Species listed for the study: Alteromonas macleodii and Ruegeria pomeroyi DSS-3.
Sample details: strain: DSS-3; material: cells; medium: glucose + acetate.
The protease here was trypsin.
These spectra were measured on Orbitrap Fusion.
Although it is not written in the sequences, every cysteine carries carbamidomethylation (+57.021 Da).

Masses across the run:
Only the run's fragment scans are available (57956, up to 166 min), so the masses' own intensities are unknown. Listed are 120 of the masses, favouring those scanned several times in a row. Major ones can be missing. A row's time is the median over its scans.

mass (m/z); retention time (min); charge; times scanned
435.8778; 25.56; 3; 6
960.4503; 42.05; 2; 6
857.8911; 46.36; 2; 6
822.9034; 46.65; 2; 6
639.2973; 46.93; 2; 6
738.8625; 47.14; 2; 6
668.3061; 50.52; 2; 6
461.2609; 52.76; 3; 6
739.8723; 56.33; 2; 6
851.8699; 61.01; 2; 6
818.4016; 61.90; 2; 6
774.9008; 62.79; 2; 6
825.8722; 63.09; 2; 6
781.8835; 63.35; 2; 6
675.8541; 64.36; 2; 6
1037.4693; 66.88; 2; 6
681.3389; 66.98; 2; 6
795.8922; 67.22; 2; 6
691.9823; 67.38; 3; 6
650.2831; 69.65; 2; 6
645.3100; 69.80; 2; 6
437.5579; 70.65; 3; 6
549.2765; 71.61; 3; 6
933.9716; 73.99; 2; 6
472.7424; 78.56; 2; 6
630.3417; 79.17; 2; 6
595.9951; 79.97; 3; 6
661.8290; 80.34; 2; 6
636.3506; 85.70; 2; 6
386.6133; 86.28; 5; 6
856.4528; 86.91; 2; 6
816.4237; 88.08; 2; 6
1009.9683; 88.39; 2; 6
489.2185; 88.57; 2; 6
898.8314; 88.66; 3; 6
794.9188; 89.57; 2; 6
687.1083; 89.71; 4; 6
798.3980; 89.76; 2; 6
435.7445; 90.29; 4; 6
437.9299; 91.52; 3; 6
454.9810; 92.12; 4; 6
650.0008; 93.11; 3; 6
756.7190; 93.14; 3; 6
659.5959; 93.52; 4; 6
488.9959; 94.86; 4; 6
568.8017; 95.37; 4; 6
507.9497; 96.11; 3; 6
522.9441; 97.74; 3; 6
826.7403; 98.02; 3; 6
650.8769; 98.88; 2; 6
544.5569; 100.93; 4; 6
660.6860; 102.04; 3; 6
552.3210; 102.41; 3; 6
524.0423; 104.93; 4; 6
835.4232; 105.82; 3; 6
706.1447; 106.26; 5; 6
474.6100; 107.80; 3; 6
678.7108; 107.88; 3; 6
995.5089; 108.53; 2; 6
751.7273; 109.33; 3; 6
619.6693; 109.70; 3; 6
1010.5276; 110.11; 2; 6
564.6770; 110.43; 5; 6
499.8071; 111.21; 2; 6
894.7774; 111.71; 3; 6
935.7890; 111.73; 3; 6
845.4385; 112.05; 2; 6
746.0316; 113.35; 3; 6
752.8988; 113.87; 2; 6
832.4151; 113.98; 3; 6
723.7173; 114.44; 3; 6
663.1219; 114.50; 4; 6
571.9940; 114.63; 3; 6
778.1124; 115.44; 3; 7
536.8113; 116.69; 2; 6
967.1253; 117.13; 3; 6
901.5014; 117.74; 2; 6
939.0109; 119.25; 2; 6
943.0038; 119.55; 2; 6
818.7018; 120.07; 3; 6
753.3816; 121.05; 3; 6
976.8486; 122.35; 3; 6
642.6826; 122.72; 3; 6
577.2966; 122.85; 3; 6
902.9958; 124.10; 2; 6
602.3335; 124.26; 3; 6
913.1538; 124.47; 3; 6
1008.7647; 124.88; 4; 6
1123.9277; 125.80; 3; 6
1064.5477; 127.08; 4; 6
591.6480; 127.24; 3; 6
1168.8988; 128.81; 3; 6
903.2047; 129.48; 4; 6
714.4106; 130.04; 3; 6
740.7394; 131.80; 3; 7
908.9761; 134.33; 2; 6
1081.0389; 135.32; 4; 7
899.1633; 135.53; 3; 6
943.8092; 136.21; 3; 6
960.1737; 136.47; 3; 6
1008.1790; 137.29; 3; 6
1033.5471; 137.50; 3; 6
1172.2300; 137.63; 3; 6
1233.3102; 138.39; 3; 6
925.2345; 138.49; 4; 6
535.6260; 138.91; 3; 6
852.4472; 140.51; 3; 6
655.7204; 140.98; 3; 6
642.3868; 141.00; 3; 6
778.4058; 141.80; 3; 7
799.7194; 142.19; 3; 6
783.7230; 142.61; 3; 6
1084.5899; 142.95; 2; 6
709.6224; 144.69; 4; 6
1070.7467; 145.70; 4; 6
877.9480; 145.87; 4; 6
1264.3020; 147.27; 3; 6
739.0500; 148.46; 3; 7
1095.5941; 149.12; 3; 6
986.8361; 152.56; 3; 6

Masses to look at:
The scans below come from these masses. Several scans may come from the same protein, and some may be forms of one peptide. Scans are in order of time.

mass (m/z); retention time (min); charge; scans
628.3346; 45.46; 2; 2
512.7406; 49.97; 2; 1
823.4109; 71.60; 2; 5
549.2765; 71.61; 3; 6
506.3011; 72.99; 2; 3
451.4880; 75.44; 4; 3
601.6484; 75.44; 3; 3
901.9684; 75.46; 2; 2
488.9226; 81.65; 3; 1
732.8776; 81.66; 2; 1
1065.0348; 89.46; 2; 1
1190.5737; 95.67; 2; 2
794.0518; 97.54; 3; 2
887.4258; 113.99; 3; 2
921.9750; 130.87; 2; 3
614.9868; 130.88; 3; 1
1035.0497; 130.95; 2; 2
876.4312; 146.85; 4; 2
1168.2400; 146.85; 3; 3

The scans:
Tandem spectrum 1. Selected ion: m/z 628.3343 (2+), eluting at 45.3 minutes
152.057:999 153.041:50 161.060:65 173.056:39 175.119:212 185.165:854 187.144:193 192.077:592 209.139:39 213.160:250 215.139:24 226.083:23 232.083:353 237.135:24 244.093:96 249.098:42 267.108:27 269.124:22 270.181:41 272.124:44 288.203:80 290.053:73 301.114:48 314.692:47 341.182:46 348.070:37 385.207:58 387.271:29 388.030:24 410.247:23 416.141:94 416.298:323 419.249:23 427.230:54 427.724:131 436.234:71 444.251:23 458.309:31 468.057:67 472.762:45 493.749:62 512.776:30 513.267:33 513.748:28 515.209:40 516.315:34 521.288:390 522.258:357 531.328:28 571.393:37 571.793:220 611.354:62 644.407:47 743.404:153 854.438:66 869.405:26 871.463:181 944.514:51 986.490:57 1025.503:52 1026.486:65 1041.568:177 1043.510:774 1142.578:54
Annotation:
| m/z | ion |
|---|---|
| 173.056 | int GD |
| 175.119 | y1 |
| 185.165 | a2 |
| 213.160 | b2 |
| 244.093 | int DQ |
| 270.181 | b3 |
| 272.124 | int VGD |
| 288.203 | y2 |
| 301.114 | int GDQ |
| 314.692 | y5(2+) |
| 341.182 | int PDK |
| 385.207 | b4 |
| 416.141 | int GDQD |
| 416.298 | y3 |
| 427.230 | y7-18(2+) |
| 427.724 | y7-17(2+) |
| 436.234 | y7(2+) |
| 493.749 | y8(2+) |
| 513.267 | b5 |
| 513.748 | y9-17(2+) |
| 522.258 | y9(2+) |
| 531.328 | y4 |
| 571.793 | y10(2+) |
| 611.354 | y5-17 |
| 743.404 | y6 |
| 854.438 | y7-17 |
| 871.463 | y7 |
| 986.490 | y8 |
| 1025.503 | y9-18 |
| 1026.486 | y9-17 |
| 1043.510 | y9 |
| 1142.578 | y10 |
Likeliest peptide: LVGDQDPDKLR - 0.99

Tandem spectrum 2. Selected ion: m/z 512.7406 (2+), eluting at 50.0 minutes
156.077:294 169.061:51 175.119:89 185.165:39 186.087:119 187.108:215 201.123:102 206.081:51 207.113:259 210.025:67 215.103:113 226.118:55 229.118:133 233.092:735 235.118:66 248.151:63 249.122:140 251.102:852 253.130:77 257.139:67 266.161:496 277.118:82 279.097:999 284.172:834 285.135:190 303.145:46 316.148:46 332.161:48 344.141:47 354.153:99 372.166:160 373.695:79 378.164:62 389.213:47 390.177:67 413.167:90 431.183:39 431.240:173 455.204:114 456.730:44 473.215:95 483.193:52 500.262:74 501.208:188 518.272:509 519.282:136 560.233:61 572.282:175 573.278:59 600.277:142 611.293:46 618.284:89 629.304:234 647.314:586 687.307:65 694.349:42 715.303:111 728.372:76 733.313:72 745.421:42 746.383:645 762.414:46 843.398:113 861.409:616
Annotation:
| m/z | ion |
|---|---|
| 187.108 | int DV-28 |
| 201.123 | int VE-28 |
| 215.103 | int DV |
| 229.118 | int VE |
| 251.102 | a2 |
| 257.139 | int FH-28 |
| 266.161 | y2-18 |
| 279.097 | b2 |
| 284.172 | y2 |
| 285.135 | int FH |
| 316.148 | int VES |
| 354.153 | int SFH-18 |
| 372.166 | int SFH |
| 373.695 | y6(2+) |
| 378.164 | b3 |
| 431.240 | y3 |
| 500.262 | y4-18 |
| 501.208 | int ESFH |
| 518.272 | y4 |
| 629.304 | y5-18 |
| 647.314 | y5 |
| 728.372 | y6-18 |
| 746.383 | y6 |
| 843.398 | y7-18 |
| 861.409 | y7 |
Likeliest peptide: YDVESFHK - 0.99

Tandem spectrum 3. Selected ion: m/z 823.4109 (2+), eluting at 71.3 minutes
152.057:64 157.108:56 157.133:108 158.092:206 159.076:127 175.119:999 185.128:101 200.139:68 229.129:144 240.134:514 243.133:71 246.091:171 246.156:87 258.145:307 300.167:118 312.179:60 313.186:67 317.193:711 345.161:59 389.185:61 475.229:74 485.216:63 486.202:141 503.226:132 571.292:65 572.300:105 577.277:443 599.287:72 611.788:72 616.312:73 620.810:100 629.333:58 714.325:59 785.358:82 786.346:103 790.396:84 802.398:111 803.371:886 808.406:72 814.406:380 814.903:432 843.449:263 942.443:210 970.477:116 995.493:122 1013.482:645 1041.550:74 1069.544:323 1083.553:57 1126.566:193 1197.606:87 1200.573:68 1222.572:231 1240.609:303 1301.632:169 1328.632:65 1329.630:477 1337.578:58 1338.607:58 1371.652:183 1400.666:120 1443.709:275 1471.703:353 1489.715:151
Annotation:
| m/z | ion |
|---|---|
| 157.108 | y1-18 |
| 157.133 | int IA-28 |
| 158.092 | y1-17 |
| 159.076 | b2 |
| 175.119 | y1 |
| 185.128 | int IA |
| 229.129 | y2-17 |
| 240.134 | b3-18 |
| 246.091 | int MN |
| 246.156 | y2 |
| 258.145 | b3 |
| 300.167 | y3-17 |
| 317.193 | y3 |
| 345.161 | int VMN |
| 389.185 | b4 |
| 475.229 | a5 |
| 485.216 | b5-18 |
| 486.202 | b5-17 |
| 503.226 | b5 |
| 572.300 | y10(2+) |
| 577.277 | y5 |
| 599.287 | b6-17 |
| 616.312 | b6 |
| 620.810 | y11-17(2+) |
| 785.358 | y7-18 |
| 786.346 | y7-17 |
| 803.371 | y7 |
| 814.406 | p-18(2+) |
| 814.903 | p-17(2+) |
| 843.449 | b8 |
| 942.443 | y8-17 |
| 1013.482 | y9-17 |
| 1041.550 | a10 |
| 1069.544 | b10 |
| 1126.566 | y10-17 |
| 1240.609 | y11-17 |
| 1301.632 | a12 |
| 1329.630 | b12 |
| 1371.652 | y12-17 |
| 1400.666 | b13 |
| 1443.709 | a14 |
| 1471.703 | b14 |
Likeliest peptide: ASVMNIARPEMEAAR - 0.99

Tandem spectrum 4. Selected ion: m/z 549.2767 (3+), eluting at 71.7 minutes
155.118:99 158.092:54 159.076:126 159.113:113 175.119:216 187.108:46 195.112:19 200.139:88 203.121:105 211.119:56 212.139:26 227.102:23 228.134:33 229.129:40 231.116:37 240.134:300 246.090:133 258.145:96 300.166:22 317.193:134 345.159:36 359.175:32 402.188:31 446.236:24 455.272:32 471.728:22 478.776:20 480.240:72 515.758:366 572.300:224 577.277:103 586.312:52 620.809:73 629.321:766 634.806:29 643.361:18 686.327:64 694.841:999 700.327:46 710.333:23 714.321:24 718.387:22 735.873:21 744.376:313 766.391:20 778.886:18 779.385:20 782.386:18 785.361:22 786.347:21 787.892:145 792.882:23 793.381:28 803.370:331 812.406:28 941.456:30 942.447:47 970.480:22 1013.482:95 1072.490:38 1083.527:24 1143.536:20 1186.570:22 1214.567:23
Same neutral mass as scan 3, in a different charge state and at about the same time. Recurring here: scan 3's b2, b3, y1, y3, y5, y7 and y10(2+).
Annotation:
| m/z | ion |
|---|---|
| 158.092 | y1-17 |
| 159.076 | b2 |
| 159.113 | int SV-28 |
| 175.119 | y1 |
| 187.108 | int SV |
| 200.139 | int NI-28 |
| 203.121 | int VM-28 |
| 227.102 | int PE |
| 228.134 | int NI |
| 229.129 | y2-17 |
| 231.116 | int VM |
| 240.134 | b3-18 |
| 246.090 | int MN |
| 258.145 | b3 |
| 300.166 | y3-17 |
| 317.193 | y3 |
| 345.159 | int VMN |
| 359.175 | int MNI |
| 402.188 | y7(2+) |
| 446.236 | y4 |
| 455.272 | int NIAR |
| 471.728 | y8-17(2+) |
| 480.240 | y8(2+) |
| 515.758 | y9(2+) |
| 572.300 | y10(2+) |
| 577.277 | y5 |
| 620.809 | y11-17(2+) |
| 629.321 | y11(2+) |
| 686.327 | y12-17(2+) |
| 694.841 | y12(2+) |
| 744.376 | y13(2+) |
| 778.886 | y14-18(2+) |
| 779.385 | y14-17(2+) |
| 785.361 | y7-18 |
| 786.347 | y7-17 |
| 787.892 | y14(2+) |
| 803.370 | y7 |
| 941.456 | y8-18 |
| 942.447 | y8-17 |
| 1013.482 | y9-17 |
Likeliest peptide: ASVMNIARPEMEAAR - 0.99

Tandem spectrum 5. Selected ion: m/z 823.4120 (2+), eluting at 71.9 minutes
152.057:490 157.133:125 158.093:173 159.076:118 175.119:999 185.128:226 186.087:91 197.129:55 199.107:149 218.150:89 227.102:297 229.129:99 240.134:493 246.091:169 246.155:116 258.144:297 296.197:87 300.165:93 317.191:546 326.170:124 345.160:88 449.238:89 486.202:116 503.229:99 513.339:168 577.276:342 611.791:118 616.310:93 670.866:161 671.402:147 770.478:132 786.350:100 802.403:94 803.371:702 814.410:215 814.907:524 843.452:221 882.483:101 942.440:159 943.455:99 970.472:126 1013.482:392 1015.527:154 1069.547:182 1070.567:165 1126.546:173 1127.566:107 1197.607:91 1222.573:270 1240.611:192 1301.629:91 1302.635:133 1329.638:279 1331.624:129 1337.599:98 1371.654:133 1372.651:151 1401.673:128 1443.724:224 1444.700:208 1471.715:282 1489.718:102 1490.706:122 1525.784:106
Same neutral mass as scan 4, at another charge and at about the same time. The peaks in common include that scan's b2, b3, y1, y3, y5 and y7.
Annotation:
| m/z | ion |
|---|---|
| 157.133 | int IA-28 |
| 158.093 | y1-17 |
| 159.076 | b2 |
| 175.119 | y1 |
| 185.128 | int IA |
| 199.107 | int PE-28 |
| 227.102 | int PE |
| 229.129 | y2-17 |
| 240.134 | b3-18 |
| 246.091 | int MN |
| 246.155 | y2 |
| 258.144 | b3 |
| 300.165 | y3-17 |
| 317.191 | y3 |
| 345.160 | int VMN |
| 486.202 | b5-17 |
| 503.229 | b5 |
| 577.276 | y5 |
| 616.310 | b6 |
| 786.350 | y7-17 |
| 803.371 | y7 |
| 814.410 | p-18(2+) |
| 814.907 | p-17(2+) |
| 843.452 | b8 |
| 942.440 | y8-17 |
| 1013.482 | y9-17 |
| 1069.547 | b10 |
| 1240.611 | y11-17 |
| 1301.629 | a12 |
| 1302.635 | a12 13C |
| 1329.638 | b12 |
| 1371.654 | y12-17 |
| 1372.651 | y12-17 13C |
| 1471.715 | b14 |
Likeliest peptide: ASVMNIARPEMEAAR - 0.99

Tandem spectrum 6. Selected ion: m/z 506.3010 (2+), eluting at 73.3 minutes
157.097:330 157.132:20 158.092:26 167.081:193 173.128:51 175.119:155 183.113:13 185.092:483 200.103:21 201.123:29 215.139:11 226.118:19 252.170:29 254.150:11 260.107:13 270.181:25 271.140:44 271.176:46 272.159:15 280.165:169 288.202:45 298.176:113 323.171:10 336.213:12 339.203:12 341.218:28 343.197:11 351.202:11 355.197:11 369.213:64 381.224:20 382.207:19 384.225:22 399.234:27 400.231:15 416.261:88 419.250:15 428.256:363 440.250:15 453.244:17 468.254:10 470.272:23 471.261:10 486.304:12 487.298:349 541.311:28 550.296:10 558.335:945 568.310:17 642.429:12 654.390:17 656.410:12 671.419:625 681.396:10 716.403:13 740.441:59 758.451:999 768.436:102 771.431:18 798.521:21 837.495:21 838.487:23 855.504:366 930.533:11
Annotation:
| m/z | ion |
|---|---|
| 157.097 | b2 |
| 158.092 | y1-17 |
| 167.081 | int PS-18 |
| 173.128 | int SI-28 |
| 175.119 | y1 |
| 183.113 | int SI-18 |
| 185.092 | int PS |
| 200.103 | int AQ |
| 201.123 | int SI |
| 254.150 | b3 |
| 271.140 | int AAQ |
| 271.176 | y2-17 |
| 272.159 | int SIA |
| 280.165 | int PSI-18 |
| 288.202 | y2 |
| 298.176 | int PSI |
| 323.171 | b4-18 |
| 336.213 | y6(2+) |
| 343.197 | int SIAA |
| 369.213 | int PSIA |
| 384.225 | int IAAQ |
| 399.234 | y3-17 |
| 416.261 | y3 |
| 419.250 | y8-18(2+) |
| 428.256 | y8(2+) |
| 440.250 | int PSIAA |
| 470.272 | y4-17 |
| 487.298 | y4 |
| 541.311 | y5-17 |
| 558.335 | y5 |
| 568.310 | int PSIAAQ |
| 654.390 | y6-17 |
| 671.419 | y6 |
| 740.441 | y7-18 |
| 758.451 | y7 |
| 855.504 | y8 |
Likeliest peptide: GVPSIAAQLR - 0.99

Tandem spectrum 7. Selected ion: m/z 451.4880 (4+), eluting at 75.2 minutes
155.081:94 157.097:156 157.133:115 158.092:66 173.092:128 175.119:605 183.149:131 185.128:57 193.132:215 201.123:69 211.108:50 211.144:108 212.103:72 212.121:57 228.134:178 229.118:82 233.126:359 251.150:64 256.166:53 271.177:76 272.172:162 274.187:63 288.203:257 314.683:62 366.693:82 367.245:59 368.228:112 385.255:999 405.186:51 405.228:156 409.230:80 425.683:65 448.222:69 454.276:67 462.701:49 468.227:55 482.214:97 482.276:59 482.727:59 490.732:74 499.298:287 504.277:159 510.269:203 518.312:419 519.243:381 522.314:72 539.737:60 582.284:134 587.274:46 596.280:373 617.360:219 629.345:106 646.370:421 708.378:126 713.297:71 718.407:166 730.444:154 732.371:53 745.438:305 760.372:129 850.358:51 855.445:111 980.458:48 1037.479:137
Annotation:
| m/z | ion |
|---|---|
| 155.081 | int GP |
| 158.092 | y1-17 |
| 175.119 | y1 |
| 183.149 | int PL-28 |
| 193.132 | y3(2+) |
| 201.123 | a2 |
| 211.108 | b2-18 |
| 211.144 | int PL |
| 212.103 | int NP |
| 228.134 | int LN |
| 229.118 | b2 |
| 251.150 | int LH |
| 271.177 | y2-17 |
| 288.203 | y2 |
| 367.245 | y3-18 |
| 368.228 | y3-17 |
| 385.255 | y3 |
| 482.276 | y4-17 |
| 490.732 | b9(2+) |
| 499.298 | y4 |
| 519.243 | b10(2+) |
| 587.274 | b12-18(2+) |
| 596.280 | b12(2+) |
| 760.372 | b7 |
| 980.458 | b9 |
| 1037.479 | b10 |
Likeliest peptide: IDLHSGHYGGPGLNPLR - 0.99

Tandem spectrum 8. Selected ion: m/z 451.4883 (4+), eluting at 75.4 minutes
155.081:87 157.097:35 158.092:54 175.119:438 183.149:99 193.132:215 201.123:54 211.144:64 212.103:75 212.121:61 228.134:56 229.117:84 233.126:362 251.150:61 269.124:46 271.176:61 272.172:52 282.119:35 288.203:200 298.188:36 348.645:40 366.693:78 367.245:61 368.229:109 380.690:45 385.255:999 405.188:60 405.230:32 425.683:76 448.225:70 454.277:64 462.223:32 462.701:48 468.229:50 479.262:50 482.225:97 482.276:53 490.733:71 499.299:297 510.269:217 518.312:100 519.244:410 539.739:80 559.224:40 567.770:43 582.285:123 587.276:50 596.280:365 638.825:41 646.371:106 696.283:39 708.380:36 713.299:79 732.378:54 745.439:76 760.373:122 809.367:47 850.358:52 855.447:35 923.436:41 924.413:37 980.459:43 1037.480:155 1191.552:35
Same precursor as scan 7 and at about the same time. Shared peaks include that scan's b10, b10(2+), b12(2+), y1, y2, y3, y3(2+) and y4.
Annotation:
| m/z | ion |
|---|---|
| 155.081 | int GP |
| 158.092 | y1-17 |
| 175.119 | y1 |
| 183.149 | int PL-28 |
| 193.132 | y3(2+) |
| 201.123 | a2 |
| 211.144 | int PL |
| 212.103 | int NP |
| 228.134 | int LN |
| 229.117 | b2 |
| 251.150 | int LH |
| 269.124 | int GGPG |
| 271.176 | y2-17 |
| 282.119 | int HSG |
| 288.203 | y2 |
| 367.245 | y3-18 |
| 368.229 | y3-17 |
| 380.690 | b7(2+) |
| 385.255 | y3 |
| 462.223 | b8(2+) |
| 479.262 | b4 |
| 482.276 | y4-17 |
| 490.733 | b9(2+) |
| 499.299 | y4 |
| 519.244 | b10(2+) |
| 567.770 | b11(2+) |
| 587.276 | b12-18(2+) |
| 596.280 | b12(2+) |
| 732.378 | a7 |
| 760.373 | b7 |
| 923.436 | b8 |
| 980.459 | b9 |
| 1037.480 | b10 |
| 1191.552 | b12 |
Likeliest peptide: IDLHSGHYGGPGLNPLR - 0.99

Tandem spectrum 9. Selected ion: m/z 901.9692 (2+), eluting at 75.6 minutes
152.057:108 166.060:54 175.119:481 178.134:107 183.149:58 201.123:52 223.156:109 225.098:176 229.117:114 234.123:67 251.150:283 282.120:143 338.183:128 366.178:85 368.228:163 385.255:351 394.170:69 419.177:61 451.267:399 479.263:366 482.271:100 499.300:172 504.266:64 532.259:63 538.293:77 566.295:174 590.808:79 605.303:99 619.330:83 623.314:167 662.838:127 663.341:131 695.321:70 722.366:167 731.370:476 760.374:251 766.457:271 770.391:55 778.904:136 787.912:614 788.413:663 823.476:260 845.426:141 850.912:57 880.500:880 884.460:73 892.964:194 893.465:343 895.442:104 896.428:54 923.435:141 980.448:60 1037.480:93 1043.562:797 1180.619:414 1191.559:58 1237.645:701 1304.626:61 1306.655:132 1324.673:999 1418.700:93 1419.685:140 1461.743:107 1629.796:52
Same neutral mass as scan 8, at another charge and at about the same time. Recurring here: scan 8's b7, b8, b9, b10, b12, y1, y3 and y4.
Annotation:
| m/z | ion |
|---|---|
| 175.119 | y1 |
| 201.123 | a2 |
| 223.156 | int LH-28 |
| 225.098 | int HS |
| 229.117 | b2 |
| 251.150 | int LH |
| 282.120 | int HSG |
| 338.183 | int LHS |
| 366.178 | int DLH |
| 368.228 | y3-17 |
| 385.255 | y3 |
| 419.177 | int HSGH |
| 451.267 | a4 |
| 479.263 | b4 |
| 482.271 | y4-17 |
| 499.300 | y4 |
| 566.295 | b5 |
| 590.808 | y11(2+) |
| 605.303 | b6-18 |
| 619.330 | y12(2+) |
| 623.314 | b6 |
| 662.838 | y13(2+) |
| 663.341 | y13(2+) 13C |
| 722.366 | y14-18(2+) |
| 731.370 | y14(2+) |
| 760.374 | b7 |
| 766.457 | y7 |
| 778.904 | y15-18(2+) |
| 787.912 | y15(2+) |
| 788.413 | y15(2+) 13C |
| 823.476 | y8 |
| 845.426 | y16(2+) |
| 880.500 | y9 |
| 892.964 | p-18(2+) |
| 893.465 | p-17(2+) |
| 895.442 | a8 |
| 923.435 | b8 |
| 980.448 | b9 |
| 1037.480 | b10 |
| 1043.562 | y10 |
| 1180.619 | y11 |
| 1191.559 | b12 |
| 1237.645 | y12 |
| 1304.626 | b13 |
| 1306.655 | y13-18 |
| 1324.673 | y13 |
| 1461.743 | y14 |
Likeliest peptide: IDLHSGHYGGPGLNPLR - 0.99

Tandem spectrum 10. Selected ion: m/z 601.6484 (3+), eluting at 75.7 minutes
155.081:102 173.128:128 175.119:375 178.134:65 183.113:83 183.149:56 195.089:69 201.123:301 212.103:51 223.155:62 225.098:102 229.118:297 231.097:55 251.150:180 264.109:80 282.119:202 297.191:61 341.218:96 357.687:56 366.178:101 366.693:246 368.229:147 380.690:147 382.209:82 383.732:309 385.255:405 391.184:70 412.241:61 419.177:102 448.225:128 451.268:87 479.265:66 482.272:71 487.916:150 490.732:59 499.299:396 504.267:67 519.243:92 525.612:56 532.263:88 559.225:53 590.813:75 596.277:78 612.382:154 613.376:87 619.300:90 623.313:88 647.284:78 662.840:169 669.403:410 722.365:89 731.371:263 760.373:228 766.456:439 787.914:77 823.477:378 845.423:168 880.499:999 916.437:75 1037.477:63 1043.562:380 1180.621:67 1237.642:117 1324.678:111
The same neutral mass as scan 7, in a different charge state. The peaks in common include scan 7's b7, b9(2+), b10, b10(2+), b12(2+), y1, y3 and y4.
Annotation:
| m/z | ion |
|---|---|
| 155.081 | int GP |
| 175.119 | y1 |
| 195.089 | int GH |
| 201.123 | a2 |
| 212.103 | int NP |
| 223.155 | int LH-28 |
| 225.098 | int HS |
| 229.118 | b2 |
| 251.150 | int LH |
| 264.109 | int HSG-18 |
| 282.119 | int HSG |
| 366.178 | int DLH |
| 368.229 | y3-17 |
| 380.690 | b7(2+) |
| 382.209 | int PGLN |
| 383.732 | y7(2+) |
| 385.255 | y3 |
| 412.241 | y8(2+) |
| 419.177 | int HSGH |
| 451.268 | a4 |
| 479.265 | b4 |
| 482.272 | y4-17 |
| 487.916 | y14(3+) |
| 490.732 | b9(2+) |
| 499.299 | y4 |
| 519.243 | b10(2+) |
| 525.612 | y15(3+) |
| 590.813 | y11(2+) |
| 596.277 | b12(2+) |
| 612.382 | y5 |
| 623.313 | b6 |
| 662.840 | y13(2+) |
| 669.403 | y6 |
| 722.365 | y14-18(2+) |
| 731.371 | y14(2+) |
| 760.373 | b7 |
| 766.456 | y7 |
| 787.914 | y15(2+) |
| 823.477 | y8 |
| 845.423 | y16(2+) |
| 880.499 | y9 |
| 1037.477 | b10 |
| 1043.562 | y10 |
| 1180.621 | y11 |
| 1237.642 | y12 |
| 1324.678 | y13 |
Likeliest peptide: IDLHSGHYGGPGLNPLR - 0.99

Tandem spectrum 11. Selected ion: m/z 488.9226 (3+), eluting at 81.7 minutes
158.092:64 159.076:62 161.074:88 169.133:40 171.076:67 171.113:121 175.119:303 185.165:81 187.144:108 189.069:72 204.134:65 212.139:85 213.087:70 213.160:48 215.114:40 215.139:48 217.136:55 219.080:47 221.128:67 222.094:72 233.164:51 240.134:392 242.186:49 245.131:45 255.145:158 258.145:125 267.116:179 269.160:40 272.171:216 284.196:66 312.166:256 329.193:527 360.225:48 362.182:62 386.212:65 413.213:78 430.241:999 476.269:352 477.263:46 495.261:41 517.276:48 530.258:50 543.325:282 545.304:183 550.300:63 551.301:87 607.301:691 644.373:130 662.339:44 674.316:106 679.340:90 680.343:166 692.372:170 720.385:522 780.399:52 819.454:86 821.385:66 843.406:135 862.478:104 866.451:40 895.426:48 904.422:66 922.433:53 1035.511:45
Annotation:
| m/z | ion |
|---|---|
| 158.092 | y1-17 |
| 159.076 | int TG |
| 161.074 | a2 |
| 175.119 | y1 |
| 187.144 | int TI-28 |
| 189.069 | b2 |
| 215.139 | int TI |
| 217.136 | int ML-28 |
| 242.186 | int LK |
| 245.131 | int ML |
| 255.145 | y2-17 |
| 272.171 | y2 |
| 312.166 | y3-17 |
| 329.193 | y3 |
| 413.213 | y4-17 |
| 543.325 | y5 |
| 644.373 | y6 |
| 674.316 | b6 |
| 821.385 | b7 |
| 904.422 | b8-18 |
| 922.433 | b8 |
| 1035.511 | b9 |
Likeliest peptide: GMLKDEFTITGPR - 0.99

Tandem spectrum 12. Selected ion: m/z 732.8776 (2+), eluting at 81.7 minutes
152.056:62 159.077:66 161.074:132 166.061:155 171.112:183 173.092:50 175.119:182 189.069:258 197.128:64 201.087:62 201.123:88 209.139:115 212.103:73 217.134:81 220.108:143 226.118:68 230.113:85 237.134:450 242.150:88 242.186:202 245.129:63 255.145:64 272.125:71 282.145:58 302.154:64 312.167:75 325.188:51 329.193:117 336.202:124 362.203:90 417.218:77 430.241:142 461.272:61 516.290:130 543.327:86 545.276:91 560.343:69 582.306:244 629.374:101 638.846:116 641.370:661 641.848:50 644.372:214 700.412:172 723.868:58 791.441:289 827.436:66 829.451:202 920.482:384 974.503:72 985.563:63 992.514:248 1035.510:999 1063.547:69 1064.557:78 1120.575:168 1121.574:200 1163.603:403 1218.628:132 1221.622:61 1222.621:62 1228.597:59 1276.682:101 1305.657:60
Same neutral mass as scan 11, in a different charge state and at about the same time. Recurring here: that scan's b2, b9, y1, y3, y5 and y6.
Annotation:
| m/z | ion |
|---|---|
| 159.077 | int TG |
| 161.074 | a2 |
| 175.119 | y1 |
| 189.069 | b2 |
| 242.186 | int LK |
| 255.145 | y2-17 |
| 302.154 | b3 |
| 312.167 | y3-17 |
| 329.193 | y3 |
| 543.327 | y5 |
| 545.276 | b5 |
| 582.306 | y10(2+) |
| 638.846 | y11(2+) |
| 644.372 | y6 |
| 723.868 | p-18(2+) |
| 791.441 | y7 |
| 920.482 | y8 |
| 1035.510 | b9 |
| 1163.603 | y10 |
| 1276.682 | y11 |
Likeliest peptide: GMLKDEFTITGPR - 0.99
Another precursor seems to contribute: LGATGAYEAIVNQR (2+, m/z 731.89): b2 171.112, b3 242.150, y3 417.218, y4 516.290, y5 629.374, y6 700.412, y7 829.451, y8 992.514, y9 1063.547, y10 1120.575, y11 1221.622

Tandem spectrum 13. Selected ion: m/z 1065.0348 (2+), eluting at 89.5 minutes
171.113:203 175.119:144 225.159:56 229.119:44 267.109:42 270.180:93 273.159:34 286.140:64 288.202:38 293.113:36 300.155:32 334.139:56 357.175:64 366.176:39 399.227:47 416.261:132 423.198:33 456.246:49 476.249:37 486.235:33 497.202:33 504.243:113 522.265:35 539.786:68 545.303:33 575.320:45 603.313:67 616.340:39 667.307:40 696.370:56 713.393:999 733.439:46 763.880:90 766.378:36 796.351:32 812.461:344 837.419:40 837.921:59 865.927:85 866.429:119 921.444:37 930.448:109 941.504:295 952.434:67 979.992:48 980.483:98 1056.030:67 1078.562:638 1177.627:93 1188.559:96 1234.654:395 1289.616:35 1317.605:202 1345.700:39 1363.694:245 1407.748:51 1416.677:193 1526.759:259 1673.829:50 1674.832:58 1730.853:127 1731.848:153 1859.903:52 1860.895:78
Annotation:
| m/z | ion |
|---|---|
| 171.113 | b2 |
| 175.119 | y1 |
| 229.119 | int VE |
| 267.109 | int HE |
| 270.180 | b3 |
| 286.140 | int VEG |
| 288.202 | y2 |
| 293.113 | int YE |
| 300.155 | int AVE |
| 334.139 | int EGF |
| 357.175 | int AVEG |
| 366.176 | int VHE |
| 399.227 | b4 |
| 416.261 | y3 |
| 423.198 | int EGVH |
| 456.246 | b5 |
| 497.202 | int EGFY |
| 539.786 | y9(2+) |
| 545.303 | y4 |
| 575.320 | a6 |
| 603.313 | b6 |
| 616.340 | y5 |
| 696.370 | y6-17 |
| 713.393 | y6 |
| 763.880 | y13(2+) |
| 766.378 | b7 |
| 812.461 | y7 |
| 837.419 | y14(2+) |
| 837.921 | y14(2+) 13C |
| 865.927 | y15(2+) |
| 866.429 | y15(2+) 13C |
| 921.444 | b17(2+) |
| 930.448 | y16(2+) |
| 941.504 | y8 |
| 952.434 | b9 |
| 1056.030 | p-18(2+) |
| 1078.562 | y9 |
| 1177.627 | y10 |
| 1188.559 | b11 |
| 1234.654 | y11 |
| 1289.616 | a12 |
| 1317.605 | b12 |
| 1363.694 | y12 |
| 1416.677 | b13 |
| 1526.759 | y13 |
| 1673.829 | y14 |
| 1674.832 | y14 13C |
| 1730.853 | y15 |
| 1731.848 | y15 13C |
| 1859.903 | y16 |
| 1860.895 | y16 13C |
Likeliest peptide: VAVEGFYEGVHEVPAEQLR - 0.99

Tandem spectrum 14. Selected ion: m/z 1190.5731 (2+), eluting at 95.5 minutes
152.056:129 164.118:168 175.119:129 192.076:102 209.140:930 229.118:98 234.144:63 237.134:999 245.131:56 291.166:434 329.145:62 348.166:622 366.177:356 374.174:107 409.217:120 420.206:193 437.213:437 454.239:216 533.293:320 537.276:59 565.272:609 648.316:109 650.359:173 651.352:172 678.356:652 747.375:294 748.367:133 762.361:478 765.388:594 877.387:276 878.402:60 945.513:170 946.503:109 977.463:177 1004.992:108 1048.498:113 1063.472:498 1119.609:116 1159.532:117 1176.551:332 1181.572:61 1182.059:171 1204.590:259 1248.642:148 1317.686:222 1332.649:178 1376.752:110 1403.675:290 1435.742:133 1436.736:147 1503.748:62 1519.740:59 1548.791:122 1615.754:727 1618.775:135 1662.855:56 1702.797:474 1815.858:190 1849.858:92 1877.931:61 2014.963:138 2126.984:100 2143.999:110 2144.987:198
Annotation:
| m/z | ion |
|---|---|
| 209.140 | a2 |
| 229.118 | int VE |
| 234.144 | y2 |
| 237.134 | b2 |
| 291.166 | y3 |
| 329.145 | int EAQ |
| 348.166 | b3-18 |
| 366.177 | b3 |
| 409.217 | a4 |
| 420.206 | y4 |
| 437.213 | b4 |
| 533.293 | y5 |
| 537.276 | a5 |
| 565.272 | b5 |
| 648.316 | y6 |
| 650.359 | a6 |
| 678.356 | b6 |
| 747.375 | b7-18 |
| 748.367 | b7-17 |
| 762.361 | y7 |
| 765.388 | b7 |
| 877.387 | y8 |
| 977.463 | b9 |
| 1048.498 | b10 |
| 1063.472 | y9 |
| 1159.532 | y10-17 |
| 1176.551 | y10 |
| 1181.572 | p-18(2+) |
| 1182.059 | p-17(2+) |
| 1204.590 | b12 |
| 1317.686 | b13 |
| 1332.649 | y12 |
| 1403.675 | y13 |
| 1503.748 | b14 |
| 1615.754 | y15 |
| 1618.775 | b15 |
| 1702.797 | y16 |
| 1815.858 | y17 |
| 2014.963 | y19 |
| 2126.984 | y20-17 |
| 2143.999 | y20 |
| 2144.987 | y20 13C |
Likeliest peptide: HVEAQLSPDAGVIWDNDLEGSK - 0.99

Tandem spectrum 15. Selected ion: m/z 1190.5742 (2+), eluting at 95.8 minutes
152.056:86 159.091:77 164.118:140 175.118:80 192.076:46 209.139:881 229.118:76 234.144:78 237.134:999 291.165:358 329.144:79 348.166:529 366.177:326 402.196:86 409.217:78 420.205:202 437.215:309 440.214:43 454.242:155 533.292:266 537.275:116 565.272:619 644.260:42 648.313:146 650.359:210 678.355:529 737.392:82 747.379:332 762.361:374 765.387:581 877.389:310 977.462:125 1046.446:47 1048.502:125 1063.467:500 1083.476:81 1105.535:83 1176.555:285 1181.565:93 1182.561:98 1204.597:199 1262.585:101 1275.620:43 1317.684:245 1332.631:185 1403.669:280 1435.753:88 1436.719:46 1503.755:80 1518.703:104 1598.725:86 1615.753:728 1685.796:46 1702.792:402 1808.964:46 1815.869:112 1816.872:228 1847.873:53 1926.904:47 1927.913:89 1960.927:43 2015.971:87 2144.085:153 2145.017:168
Same precursor as scan 14 and at about the same time. Recurring here: that scan's y8, y9, y10, y12, y13, y15, y16 and y17.
Annotation:
| m/z | ion |
|---|---|
| 159.091 | immonium W |
| 209.139 | a2 |
| 229.118 | int VE |
| 234.144 | y2 |
| 237.134 | b2 |
| 291.165 | y3 |
| 329.144 | int EAQ |
| 348.166 | b3-18 |
| 366.177 | b3 |
| 402.196 | y4-18 |
| 409.217 | a4 |
| 420.205 | y4 |
| 437.215 | b4 |
| 440.214 | int PDAGV |
| 533.292 | y5 |
| 537.275 | a5 |
| 565.272 | b5 |
| 648.313 | y6 |
| 650.359 | a6 |
| 678.355 | b6 |
| 737.392 | a7 |
| 747.379 | b7-18 |
| 762.361 | y7 |
| 765.387 | b7 |
| 877.389 | y8 |
| 977.462 | b9 |
| 1046.446 | y9-17 |
| 1048.502 | b10 |
| 1063.467 | y9 |
| 1105.535 | b11 |
| 1176.555 | y10 |
| 1181.565 | p-18(2+) |
| 1204.597 | b12 |
| 1275.620 | y11 |
| 1317.684 | b13 |
| 1332.631 | y12 |
| 1403.669 | y13 |
| 1503.755 | b14 |
| 1518.703 | y14 |
| 1598.725 | y15-17 |
| 1615.753 | y15 |
| 1702.792 | y16 |
| 1815.869 | y17 |
| 1816.872 | y17 13C |
| 1926.904 | y18-17 |
| 1927.913 | y18-17 13C |
| 1960.927 | b18 |
Likeliest peptide: HVEAQLSPDAGVIWDNDLEGSK - 0.99

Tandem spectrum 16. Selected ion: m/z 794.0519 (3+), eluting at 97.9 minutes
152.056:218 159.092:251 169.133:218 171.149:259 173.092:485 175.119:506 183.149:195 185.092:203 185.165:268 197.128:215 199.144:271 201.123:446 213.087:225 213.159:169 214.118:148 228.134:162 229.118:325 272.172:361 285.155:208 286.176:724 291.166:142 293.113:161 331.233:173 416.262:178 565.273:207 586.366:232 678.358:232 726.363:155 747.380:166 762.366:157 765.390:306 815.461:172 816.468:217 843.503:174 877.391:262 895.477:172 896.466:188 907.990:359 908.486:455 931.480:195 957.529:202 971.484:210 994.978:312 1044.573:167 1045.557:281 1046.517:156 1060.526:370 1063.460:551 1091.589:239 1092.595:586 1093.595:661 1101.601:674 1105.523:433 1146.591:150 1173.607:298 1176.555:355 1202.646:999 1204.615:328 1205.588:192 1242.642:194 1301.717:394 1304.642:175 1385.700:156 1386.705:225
The same neutral mass as scan 15, in a different charge state, but 2 min later. The peaks in common include scan 15's b5, b6, b7, b11, y3, y7, y8 and y10.
Annotation:
| m/z | ion |
|---|---|
| 159.092 | immonium W |
| 291.166 | y3 |
| 565.273 | b5 |
| 678.358 | b6 |
| 747.380 | b7-18 |
| 762.366 | y7 |
| 765.390 | b7 |
| 877.391 | y8 |
| 1105.523 | b11 |
| 1176.555 | y10 |
Likeliest peptide: HVEAQLSPDAGVIWDNDLEGSK - 0.90

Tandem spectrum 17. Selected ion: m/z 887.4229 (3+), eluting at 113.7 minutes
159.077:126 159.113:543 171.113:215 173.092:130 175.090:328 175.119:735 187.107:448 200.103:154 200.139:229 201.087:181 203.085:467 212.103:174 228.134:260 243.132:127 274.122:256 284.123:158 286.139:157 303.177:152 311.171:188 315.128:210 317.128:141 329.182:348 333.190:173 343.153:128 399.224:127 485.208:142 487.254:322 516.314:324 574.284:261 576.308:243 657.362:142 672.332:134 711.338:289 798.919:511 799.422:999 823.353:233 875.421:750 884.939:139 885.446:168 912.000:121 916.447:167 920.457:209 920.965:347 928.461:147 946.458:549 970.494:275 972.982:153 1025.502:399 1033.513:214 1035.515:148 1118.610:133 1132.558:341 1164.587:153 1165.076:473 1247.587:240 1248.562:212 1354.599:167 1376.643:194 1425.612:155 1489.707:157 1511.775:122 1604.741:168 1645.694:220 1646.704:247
Annotation:
| m/z | ion |
|---|---|
| 159.113 | a2 |
| 187.107 | b2 |
| 487.254 | y4 |
| 574.284 | y5 |
| 711.338 | y6 |
| 823.353 | y15(2+) |
| 1248.562 | b24-18(2+) |
| 1354.599 | y12 |
| 1425.612 | y13 |
| 1645.694 | y15 |
| 1646.704 | y15 13C |
Likeliest peptide: SVLGLDSMLVGYANDDDAIHSPNEK - 0.90
Another precursor seems to contribute: MAASAADVINLDLEDSVAPSDKDSAR (3+, m/z 887.76): y1 175.119, b2 203.085, b3 274.122, y3 333.190, y5 576.308, y8 875.421, y9 946.458, y11 1132.558, y12 1247.587, y14 1489.707, y15 1604.741

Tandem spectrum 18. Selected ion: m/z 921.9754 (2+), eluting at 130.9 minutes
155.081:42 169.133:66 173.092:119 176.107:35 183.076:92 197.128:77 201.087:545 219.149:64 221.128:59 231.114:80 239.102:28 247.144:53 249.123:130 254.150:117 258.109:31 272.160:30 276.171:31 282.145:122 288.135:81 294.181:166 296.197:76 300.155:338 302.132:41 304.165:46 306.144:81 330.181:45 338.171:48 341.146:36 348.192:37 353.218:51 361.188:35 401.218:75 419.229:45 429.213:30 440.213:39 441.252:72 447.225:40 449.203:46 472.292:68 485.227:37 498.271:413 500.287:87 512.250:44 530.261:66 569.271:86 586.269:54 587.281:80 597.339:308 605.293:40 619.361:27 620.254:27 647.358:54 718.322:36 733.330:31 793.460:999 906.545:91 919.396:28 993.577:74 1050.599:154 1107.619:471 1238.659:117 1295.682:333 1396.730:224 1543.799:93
Annotation:
| m/z | ion |
|---|---|
| 169.133 | int PV-28 |
| 173.092 | a2 |
| 183.076 | b2-18 |
| 197.128 | int PV |
| 201.087 | b2 |
| 219.149 | int VF-28 |
| 221.128 | int FT-28 |
| 231.114 | int FT-18 |
| 247.144 | int VF |
| 249.123 | int FT |
| 272.160 | a3 |
| 276.171 | y2-18 |
| 282.145 | b3-18 |
| 288.135 | int FTG-18 |
| 294.181 | y2 |
| 296.197 | int PVV |
| 300.155 | b3 |
| 304.165 | int VGF |
| 306.144 | int FTG |
| 330.181 | int VFT-18 |
| 348.192 | int VFT |
| 353.218 | int PVVG |
| 419.229 | a4 |
| 429.213 | b4-18 |
| 441.252 | y3 |
| 447.225 | b4 |
| 498.271 | y4 |
| 500.287 | int PVVGF |
| 530.261 | b5-18 |
| 587.281 | b6-18 |
| 597.339 | y5 |
| 605.293 | b6 |
| 647.358 | int PVVGFF |
| 718.322 | b7-18 |
| 793.460 | y7 |
| 906.545 | y8 |
| 919.396 | b10-18 |
| 993.577 | y9 |
| 1050.599 | y10 |
| 1107.619 | y11 |
| 1238.659 | y12 |
| 1295.682 | y13 |
| 1396.730 | y14 |
| 1543.799 | y15 |
Likeliest peptide: EAVFTGMGGSIPVVGFFK - 0.99

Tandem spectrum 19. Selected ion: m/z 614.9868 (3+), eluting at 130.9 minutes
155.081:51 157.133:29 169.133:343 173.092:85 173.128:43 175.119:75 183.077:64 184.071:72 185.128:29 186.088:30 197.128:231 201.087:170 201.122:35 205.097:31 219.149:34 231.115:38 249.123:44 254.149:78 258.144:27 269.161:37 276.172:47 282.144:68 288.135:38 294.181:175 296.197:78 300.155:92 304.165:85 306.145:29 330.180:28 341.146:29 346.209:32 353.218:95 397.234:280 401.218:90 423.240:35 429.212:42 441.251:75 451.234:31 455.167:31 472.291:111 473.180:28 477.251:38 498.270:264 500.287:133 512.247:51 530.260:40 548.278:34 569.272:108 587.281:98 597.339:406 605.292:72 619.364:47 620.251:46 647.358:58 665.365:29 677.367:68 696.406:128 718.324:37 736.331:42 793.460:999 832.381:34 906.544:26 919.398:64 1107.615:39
Same neutral mass as scan 18, at another charge and at about the same time. Shared peaks include that scan's b6, y2, y3, y4, y5, y7, y8 and y11.
Annotation:
| m/z | ion |
|---|---|
| 169.133 | int PV-28 |
| 173.092 | a2 |
| 173.128 | int SI-28 |
| 183.077 | b2-18 |
| 197.128 | int PV |
| 201.087 | b2 |
| 201.122 | int SI |
| 205.097 | int GF |
| 231.115 | int FT-18 |
| 249.123 | int FT |
| 258.144 | int GSI |
| 276.172 | y2-18 |
| 282.144 | b3-18 |
| 288.135 | int FTG-18 |
| 294.181 | y2 |
| 296.197 | int PVV |
| 300.155 | b3 |
| 304.165 | int VGF |
| 306.145 | int FTG |
| 353.218 | int PVVG |
| 397.234 | y7(2+) |
| 423.240 | y3-18 |
| 429.212 | b4-18 |
| 441.251 | y3 |
| 451.234 | int VGFF |
| 498.270 | y4 |
| 500.287 | int PVVGF |
| 530.260 | b5-18 |
| 587.281 | b6-18 |
| 597.339 | y5 |
| 605.292 | b6 |
| 647.358 | int PVVGFF |
| 696.406 | y6 |
| 718.324 | b7-18 |
| 736.331 | b7 |
| 793.460 | y7 |
| 906.544 | y8 |
| 919.398 | b10-18 |
| 1107.615 | y11 |
Likeliest peptide: EAVFTGMGGSIPVVGFFK - 0.99

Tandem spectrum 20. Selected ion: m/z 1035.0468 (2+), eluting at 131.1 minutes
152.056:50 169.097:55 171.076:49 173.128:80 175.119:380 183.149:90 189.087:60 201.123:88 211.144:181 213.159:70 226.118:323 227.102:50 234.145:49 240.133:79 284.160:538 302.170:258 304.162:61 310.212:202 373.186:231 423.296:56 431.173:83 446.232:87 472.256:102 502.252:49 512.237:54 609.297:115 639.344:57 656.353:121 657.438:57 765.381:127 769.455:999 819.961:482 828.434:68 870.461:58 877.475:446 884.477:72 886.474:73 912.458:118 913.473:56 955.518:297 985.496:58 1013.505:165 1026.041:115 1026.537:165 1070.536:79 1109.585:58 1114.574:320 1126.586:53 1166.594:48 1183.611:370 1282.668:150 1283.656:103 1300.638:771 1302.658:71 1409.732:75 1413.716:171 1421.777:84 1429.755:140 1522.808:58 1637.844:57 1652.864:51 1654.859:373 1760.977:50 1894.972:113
Annotation:
| m/z | ion |
|---|---|
| 169.097 | int PA |
| 173.128 | a2 |
| 175.119 | y1 |
| 183.149 | int LP-28 |
| 201.123 | b2 |
| 211.144 | int LP |
| 213.159 | int VL |
| 240.133 | int PAA |
| 304.162 | y2 |
| 431.173 | b4 |
| 512.237 | b5-18 |
| 639.344 | y6-17 |
| 769.455 | y7 |
| 819.961 | y15(2+) |
| 877.475 | y16(2+) |
| 884.477 | y8 |
| 955.518 | y9 |
| 1026.041 | p-18(2+) |
| 1026.537 | p-17(2+) |
| 1070.536 | y10 |
| 1114.574 | b10 |
| 1166.594 | y11-17 |
| 1300.638 | b12 |
| 1409.732 | y13-17 |
| 1413.716 | b13 |
| 1522.808 | y14-17 |
| 1652.864 | b16 |
| 1894.972 | b18 |
Likeliest peptide: SLDDVLSRIDADLPAAIER - 0.99

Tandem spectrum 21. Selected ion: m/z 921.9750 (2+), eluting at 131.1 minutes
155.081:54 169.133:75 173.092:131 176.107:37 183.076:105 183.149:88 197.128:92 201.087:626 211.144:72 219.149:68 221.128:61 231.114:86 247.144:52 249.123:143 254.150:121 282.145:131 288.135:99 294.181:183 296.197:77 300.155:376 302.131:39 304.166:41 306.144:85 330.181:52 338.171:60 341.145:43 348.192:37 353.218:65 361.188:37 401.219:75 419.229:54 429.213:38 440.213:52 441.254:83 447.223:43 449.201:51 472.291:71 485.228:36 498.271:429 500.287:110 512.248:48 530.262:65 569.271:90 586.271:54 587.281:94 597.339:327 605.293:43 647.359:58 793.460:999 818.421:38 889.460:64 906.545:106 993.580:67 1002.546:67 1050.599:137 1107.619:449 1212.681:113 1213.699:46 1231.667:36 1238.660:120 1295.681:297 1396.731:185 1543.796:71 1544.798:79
Same precursor as scan 18 and at about the same time. The peaks in common include scan 18's y8, y9, y10, y11, y12, y13, y14 and y15.
Annotation:
| m/z | ion |
|---|---|
| 169.133 | int PV-28 |
| 173.092 | a2 |
| 183.076 | b2-18 |
| 183.149 | int IP-28 |
| 197.128 | int PV |
| 201.087 | b2 |
| 211.144 | int IP |
| 219.149 | int VF-28 |
| 221.128 | int FT-28 |
| 231.114 | int FT-18 |
| 247.144 | int VF |
| 249.123 | int FT |
| 282.145 | b3-18 |
| 288.135 | int FTG-18 |
| 294.181 | y2 |
| 296.197 | int PVV |
| 300.155 | b3 |
| 304.166 | int VGF |
| 306.144 | int FTG |
| 330.181 | int VFT-18 |
| 348.192 | int VFT |
| 353.218 | int PVVG |
| 419.229 | a4 |
| 429.213 | b4-18 |
| 441.254 | y3 |
| 447.223 | b4 |
| 498.271 | y4 |
| 500.287 | int PVVGF |
| 530.262 | b5-18 |
| 587.281 | b6-18 |
| 597.339 | y5 |
| 605.293 | b6 |
| 647.359 | int PVVGFF |
| 793.460 | y7 |
| 906.545 | y8 |
| 993.580 | y9 |
| 1050.599 | y10 |
| 1107.619 | y11 |
| 1238.660 | y12 |
| 1295.681 | y13 |
| 1396.731 | y14 |
| 1543.796 | y15 |
| 1544.798 | y15 13C |
Likeliest peptide: EAVFTGMGGSIPVVGFFK - 0.99
Another precursor seems to contribute: WKGDIESFAGTSAGFPIIADEGLAVSK (3+, m/z 922.81): y8 818.421, y9 889.460, y10 1002.546, y12 1212.681

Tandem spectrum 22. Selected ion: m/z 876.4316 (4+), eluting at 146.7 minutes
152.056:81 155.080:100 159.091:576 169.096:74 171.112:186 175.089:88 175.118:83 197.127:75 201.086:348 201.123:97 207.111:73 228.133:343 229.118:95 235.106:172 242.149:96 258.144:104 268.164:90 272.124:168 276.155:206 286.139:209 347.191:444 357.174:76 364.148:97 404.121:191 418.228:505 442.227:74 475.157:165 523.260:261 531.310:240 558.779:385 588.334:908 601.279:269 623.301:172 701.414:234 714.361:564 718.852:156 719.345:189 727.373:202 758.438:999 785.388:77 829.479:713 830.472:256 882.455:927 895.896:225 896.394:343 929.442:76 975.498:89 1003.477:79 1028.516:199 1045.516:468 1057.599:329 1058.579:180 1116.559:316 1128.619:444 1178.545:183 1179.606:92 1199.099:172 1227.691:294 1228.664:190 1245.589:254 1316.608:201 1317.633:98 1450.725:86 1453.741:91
Annotation:
| m/z | ion |
|---|---|
| 159.091 | immonium W |
| 169.096 | int PA |
| 171.112 | int VA |
| 201.086 | int AE |
| 201.123 | int SI |
| 207.111 | int AY-28 |
| 228.133 | int GIG |
| 229.118 | int DL |
| 235.106 | int AY |
| 242.149 | int LAG |
| 258.144 | y2-18 |
| 272.124 | int AEA |
| 276.155 | y2 |
| 286.139 | int VAD |
| 347.191 | y3 |
| 357.174 | int DLAG |
| 364.148 | int YAE |
| 404.121 | int CDQ |
| 418.228 | y4 |
| 475.157 | int ACDQ |
| 531.310 | y5 |
| 588.334 | y6 |
| 601.279 | int PSISTD |
| 701.414 | y7 |
| 714.361 | b7 |
| 758.438 | y8 |
| 829.479 | y9 |
| 882.455 | b9 |
| 1045.516 | b10 |
| 1057.599 | y11 |
| 1116.559 | b11 |
| 1128.619 | y12 |
| 1227.691 | y13 |
| 1245.589 | b12 |
Likeliest peptide: IPSISTDPAYAEACDQAADWLVADLAGIGIAAEK - 0.90

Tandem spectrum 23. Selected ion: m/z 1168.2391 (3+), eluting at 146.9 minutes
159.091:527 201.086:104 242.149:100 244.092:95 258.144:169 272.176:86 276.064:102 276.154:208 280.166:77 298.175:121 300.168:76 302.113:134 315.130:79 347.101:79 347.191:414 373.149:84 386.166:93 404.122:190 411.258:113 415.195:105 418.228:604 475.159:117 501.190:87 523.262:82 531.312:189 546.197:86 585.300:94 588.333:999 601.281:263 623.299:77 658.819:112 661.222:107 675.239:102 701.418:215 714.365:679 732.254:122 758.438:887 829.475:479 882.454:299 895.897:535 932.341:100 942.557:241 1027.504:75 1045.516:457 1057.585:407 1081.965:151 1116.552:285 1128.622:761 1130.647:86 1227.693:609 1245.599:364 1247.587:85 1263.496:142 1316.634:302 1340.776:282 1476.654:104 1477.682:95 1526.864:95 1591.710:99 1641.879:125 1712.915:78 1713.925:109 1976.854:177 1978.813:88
The same neutral mass as scan 22, in a different charge state and at about the same time. Shared peaks include that scan's y5, y6, y7, y8, y9, y11, y12 and y13.
Annotation:
| m/z | ion |
|---|---|
| 159.091 | immonium W |
| 201.086 | int AE |
| 242.149 | int LAG |
| 244.092 | int DQ |
| 258.144 | y2-18 |
| 272.176 | int WL-28 |
| 276.064 | int CD |
| 276.154 | y2 |
| 280.166 | b3-18 |
| 298.175 | b3 |
| 300.168 | int WL |
| 302.113 | int DW |
| 315.130 | int DQA |
| 347.101 | int ACD |
| 347.191 | y3 |
| 373.149 | int ADW |
| 386.166 | int DQAA |
| 404.122 | int CDQ |
| 411.258 | b4 |
| 415.195 | int DWL |
| 418.228 | y4 |
| 475.159 | int ACDQ |
| 531.312 | y5 |
| 588.333 | y6 |
| 601.281 | int PSISTD |
| 701.418 | y7 |
| 714.365 | b7 |
| 758.438 | y8 |
| 829.475 | y9 |
| 882.454 | b9 |
| 942.557 | y10 |
| 1027.504 | b10-18 |
| 1045.516 | b10 |
| 1057.585 | y11 |
| 1116.552 | b11 |
| 1128.622 | y12 |
| 1227.693 | y13 |
| 1245.599 | b12 |
| 1316.634 | b13 |
| 1340.776 | y14 |
| 1476.654 | b14 |
| 1526.864 | y15 |
| 1641.879 | y16 |
| 1712.915 | y17 |
| 1713.925 | y17 13C |
| 1976.854 | b19 |
Likeliest peptide: IPSISTDPAYAEACDQAADWLVADLAGIGIAAEK - 0.98

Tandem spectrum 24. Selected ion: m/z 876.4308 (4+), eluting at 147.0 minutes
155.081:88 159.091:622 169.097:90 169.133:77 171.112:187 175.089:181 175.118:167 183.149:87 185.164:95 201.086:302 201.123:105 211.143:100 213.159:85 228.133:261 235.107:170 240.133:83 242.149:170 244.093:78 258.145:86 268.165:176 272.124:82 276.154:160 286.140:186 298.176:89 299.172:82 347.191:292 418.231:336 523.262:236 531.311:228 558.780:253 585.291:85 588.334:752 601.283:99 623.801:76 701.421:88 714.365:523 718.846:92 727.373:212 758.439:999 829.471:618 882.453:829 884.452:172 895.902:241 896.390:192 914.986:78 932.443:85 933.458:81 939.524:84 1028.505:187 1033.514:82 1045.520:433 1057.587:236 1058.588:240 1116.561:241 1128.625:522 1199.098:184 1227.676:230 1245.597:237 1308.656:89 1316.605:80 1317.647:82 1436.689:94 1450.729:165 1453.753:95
Same neutral mass as scan 23, in a different charge state and at about the same time. Recurring here: scan 23's y5, y6, y7, y8, y9, y11, y12 and y13.
Annotation:
| m/z | ion |
|---|---|
| 159.091 | immonium W |
| 169.097 | int PA |
| 171.112 | int VA |
| 183.149 | a2 |
| 185.164 | int LV-28 |
| 201.086 | int AE |
| 201.123 | int SI |
| 211.143 | b2 |
| 213.159 | int LV |
| 228.133 | int GIG |
| 235.107 | int AY |
| 242.149 | int LAG |
| 244.093 | int DQ |
| 258.145 | y2-18 |
| 272.124 | int AEA |
| 276.154 | y2 |
| 286.140 | int VAD |
| 298.176 | b3 |
| 299.172 | int AGIG |
| 347.191 | y3 |
| 418.231 | y4 |
| 531.311 | y5 |
| 588.334 | y6 |
| 601.283 | int PSISTD |
| 701.421 | y7 |
| 714.365 | b7 |
| 758.439 | y8 |
| 829.471 | y9 |
| 882.453 | b9 |
| 1045.520 | b10 |
| 1057.587 | y11 |
| 1058.588 | y11 13C |
| 1116.561 | b11 |
| 1128.625 | y12 |
| 1227.676 | y13 |
| 1245.597 | b12 |
Likeliest peptide: IPSISTDPAYAEACDQAADWLVADLAGIGIAAEK - 0.98

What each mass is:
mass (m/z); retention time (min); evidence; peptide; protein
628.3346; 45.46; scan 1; LVGDQDPDKLR; Peptidase, M20/M25/M40 family (Q5LQ96)
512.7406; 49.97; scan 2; YDVESFHK; Peptidase, M20/M25/M40 family (Q5LQ96)
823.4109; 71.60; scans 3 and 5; ASVMNIARPEMEAAR; Peptidase, M20/M25/M40 family (Q5LQ96)
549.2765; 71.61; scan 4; ASVMNIARPEMEAAR; Peptidase, M20/M25/M40 family (Q5LQ96)
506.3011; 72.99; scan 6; GVPSIAAQLR; Peptidase, M20/M25/M40 family (Q5LQ96)
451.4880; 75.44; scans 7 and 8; IDLHSGHYGGPGLNPLR; Peptidase, M20/M25/M40 family (Q5LQ96)
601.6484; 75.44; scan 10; IDLHSGHYGGPGLNPLR; Peptidase, M20/M25/M40 family (Q5LQ96)
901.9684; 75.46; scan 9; IDLHSGHYGGPGLNPLR; Peptidase, M20/M25/M40 family (Q5LQ96)
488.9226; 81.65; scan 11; GMLKDEFTITGPR; Peptidase, M20/M25/M40 family (Q5LQ96)
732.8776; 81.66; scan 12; GMLKDEFTITGPR; Peptidase, M20/M25/M40 family (Q5LQ96)
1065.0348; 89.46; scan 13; VAVEGFYEGVHEVPAEQLR; Peptidase, M20/M25/M40 family (Q5LQ96)
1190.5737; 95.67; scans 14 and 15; HVEAQLSPDAGVIWDNDLEGSK; Peptidase, M20/M25/M40 family (Q5LQ96)
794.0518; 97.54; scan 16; HVEAQLSPDAGVIWDNDLEGSK; Peptidase, M20/M25/M40 family (Q5LQ96)
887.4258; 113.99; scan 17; SVLGLDSMLVGYANDDDAIHSPNEK; Peptidase, M20/M25/M40 family (Q5LQ96)
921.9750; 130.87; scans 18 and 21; EAVFTGMGGSIPVVGFFK; Peptidase, M20/M25/M40 family (Q5LQ96)
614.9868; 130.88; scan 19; EAVFTGMGGSIPVVGFFK; Peptidase, M20/M25/M40 family (Q5LQ96)
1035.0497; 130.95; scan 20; SLDDVLSRIDADLPAAIER; Peptidase, M20/M25/M40 family (Q5LQ96)
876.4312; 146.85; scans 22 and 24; IPSISTDPAYAEACDQAADWLVADLAGIGIAAEK; Peptidase, M20/M25/M40 family (Q5LQ96)
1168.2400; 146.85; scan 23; IPSISTDPAYAEACDQAADWLVADLAGIGIAAEK; Peptidase, M20/M25/M40 family (Q5LQ96)

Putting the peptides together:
- Scans 1, 2, 3, 4, 5, 6, 7, 8, 9, 10, 11, 12, 13, 14, 15, 16, 17, 18, 19, 20, 21, 22, 23 and 24: 12 peptides of Peptidase, M20/M25/M40 family (SPO2597, Q5LQ96). These scans cover residues 2-20, 27-60, 193-232, 249-267, 336-346, 352-388 and 398-448 of its 462 residues.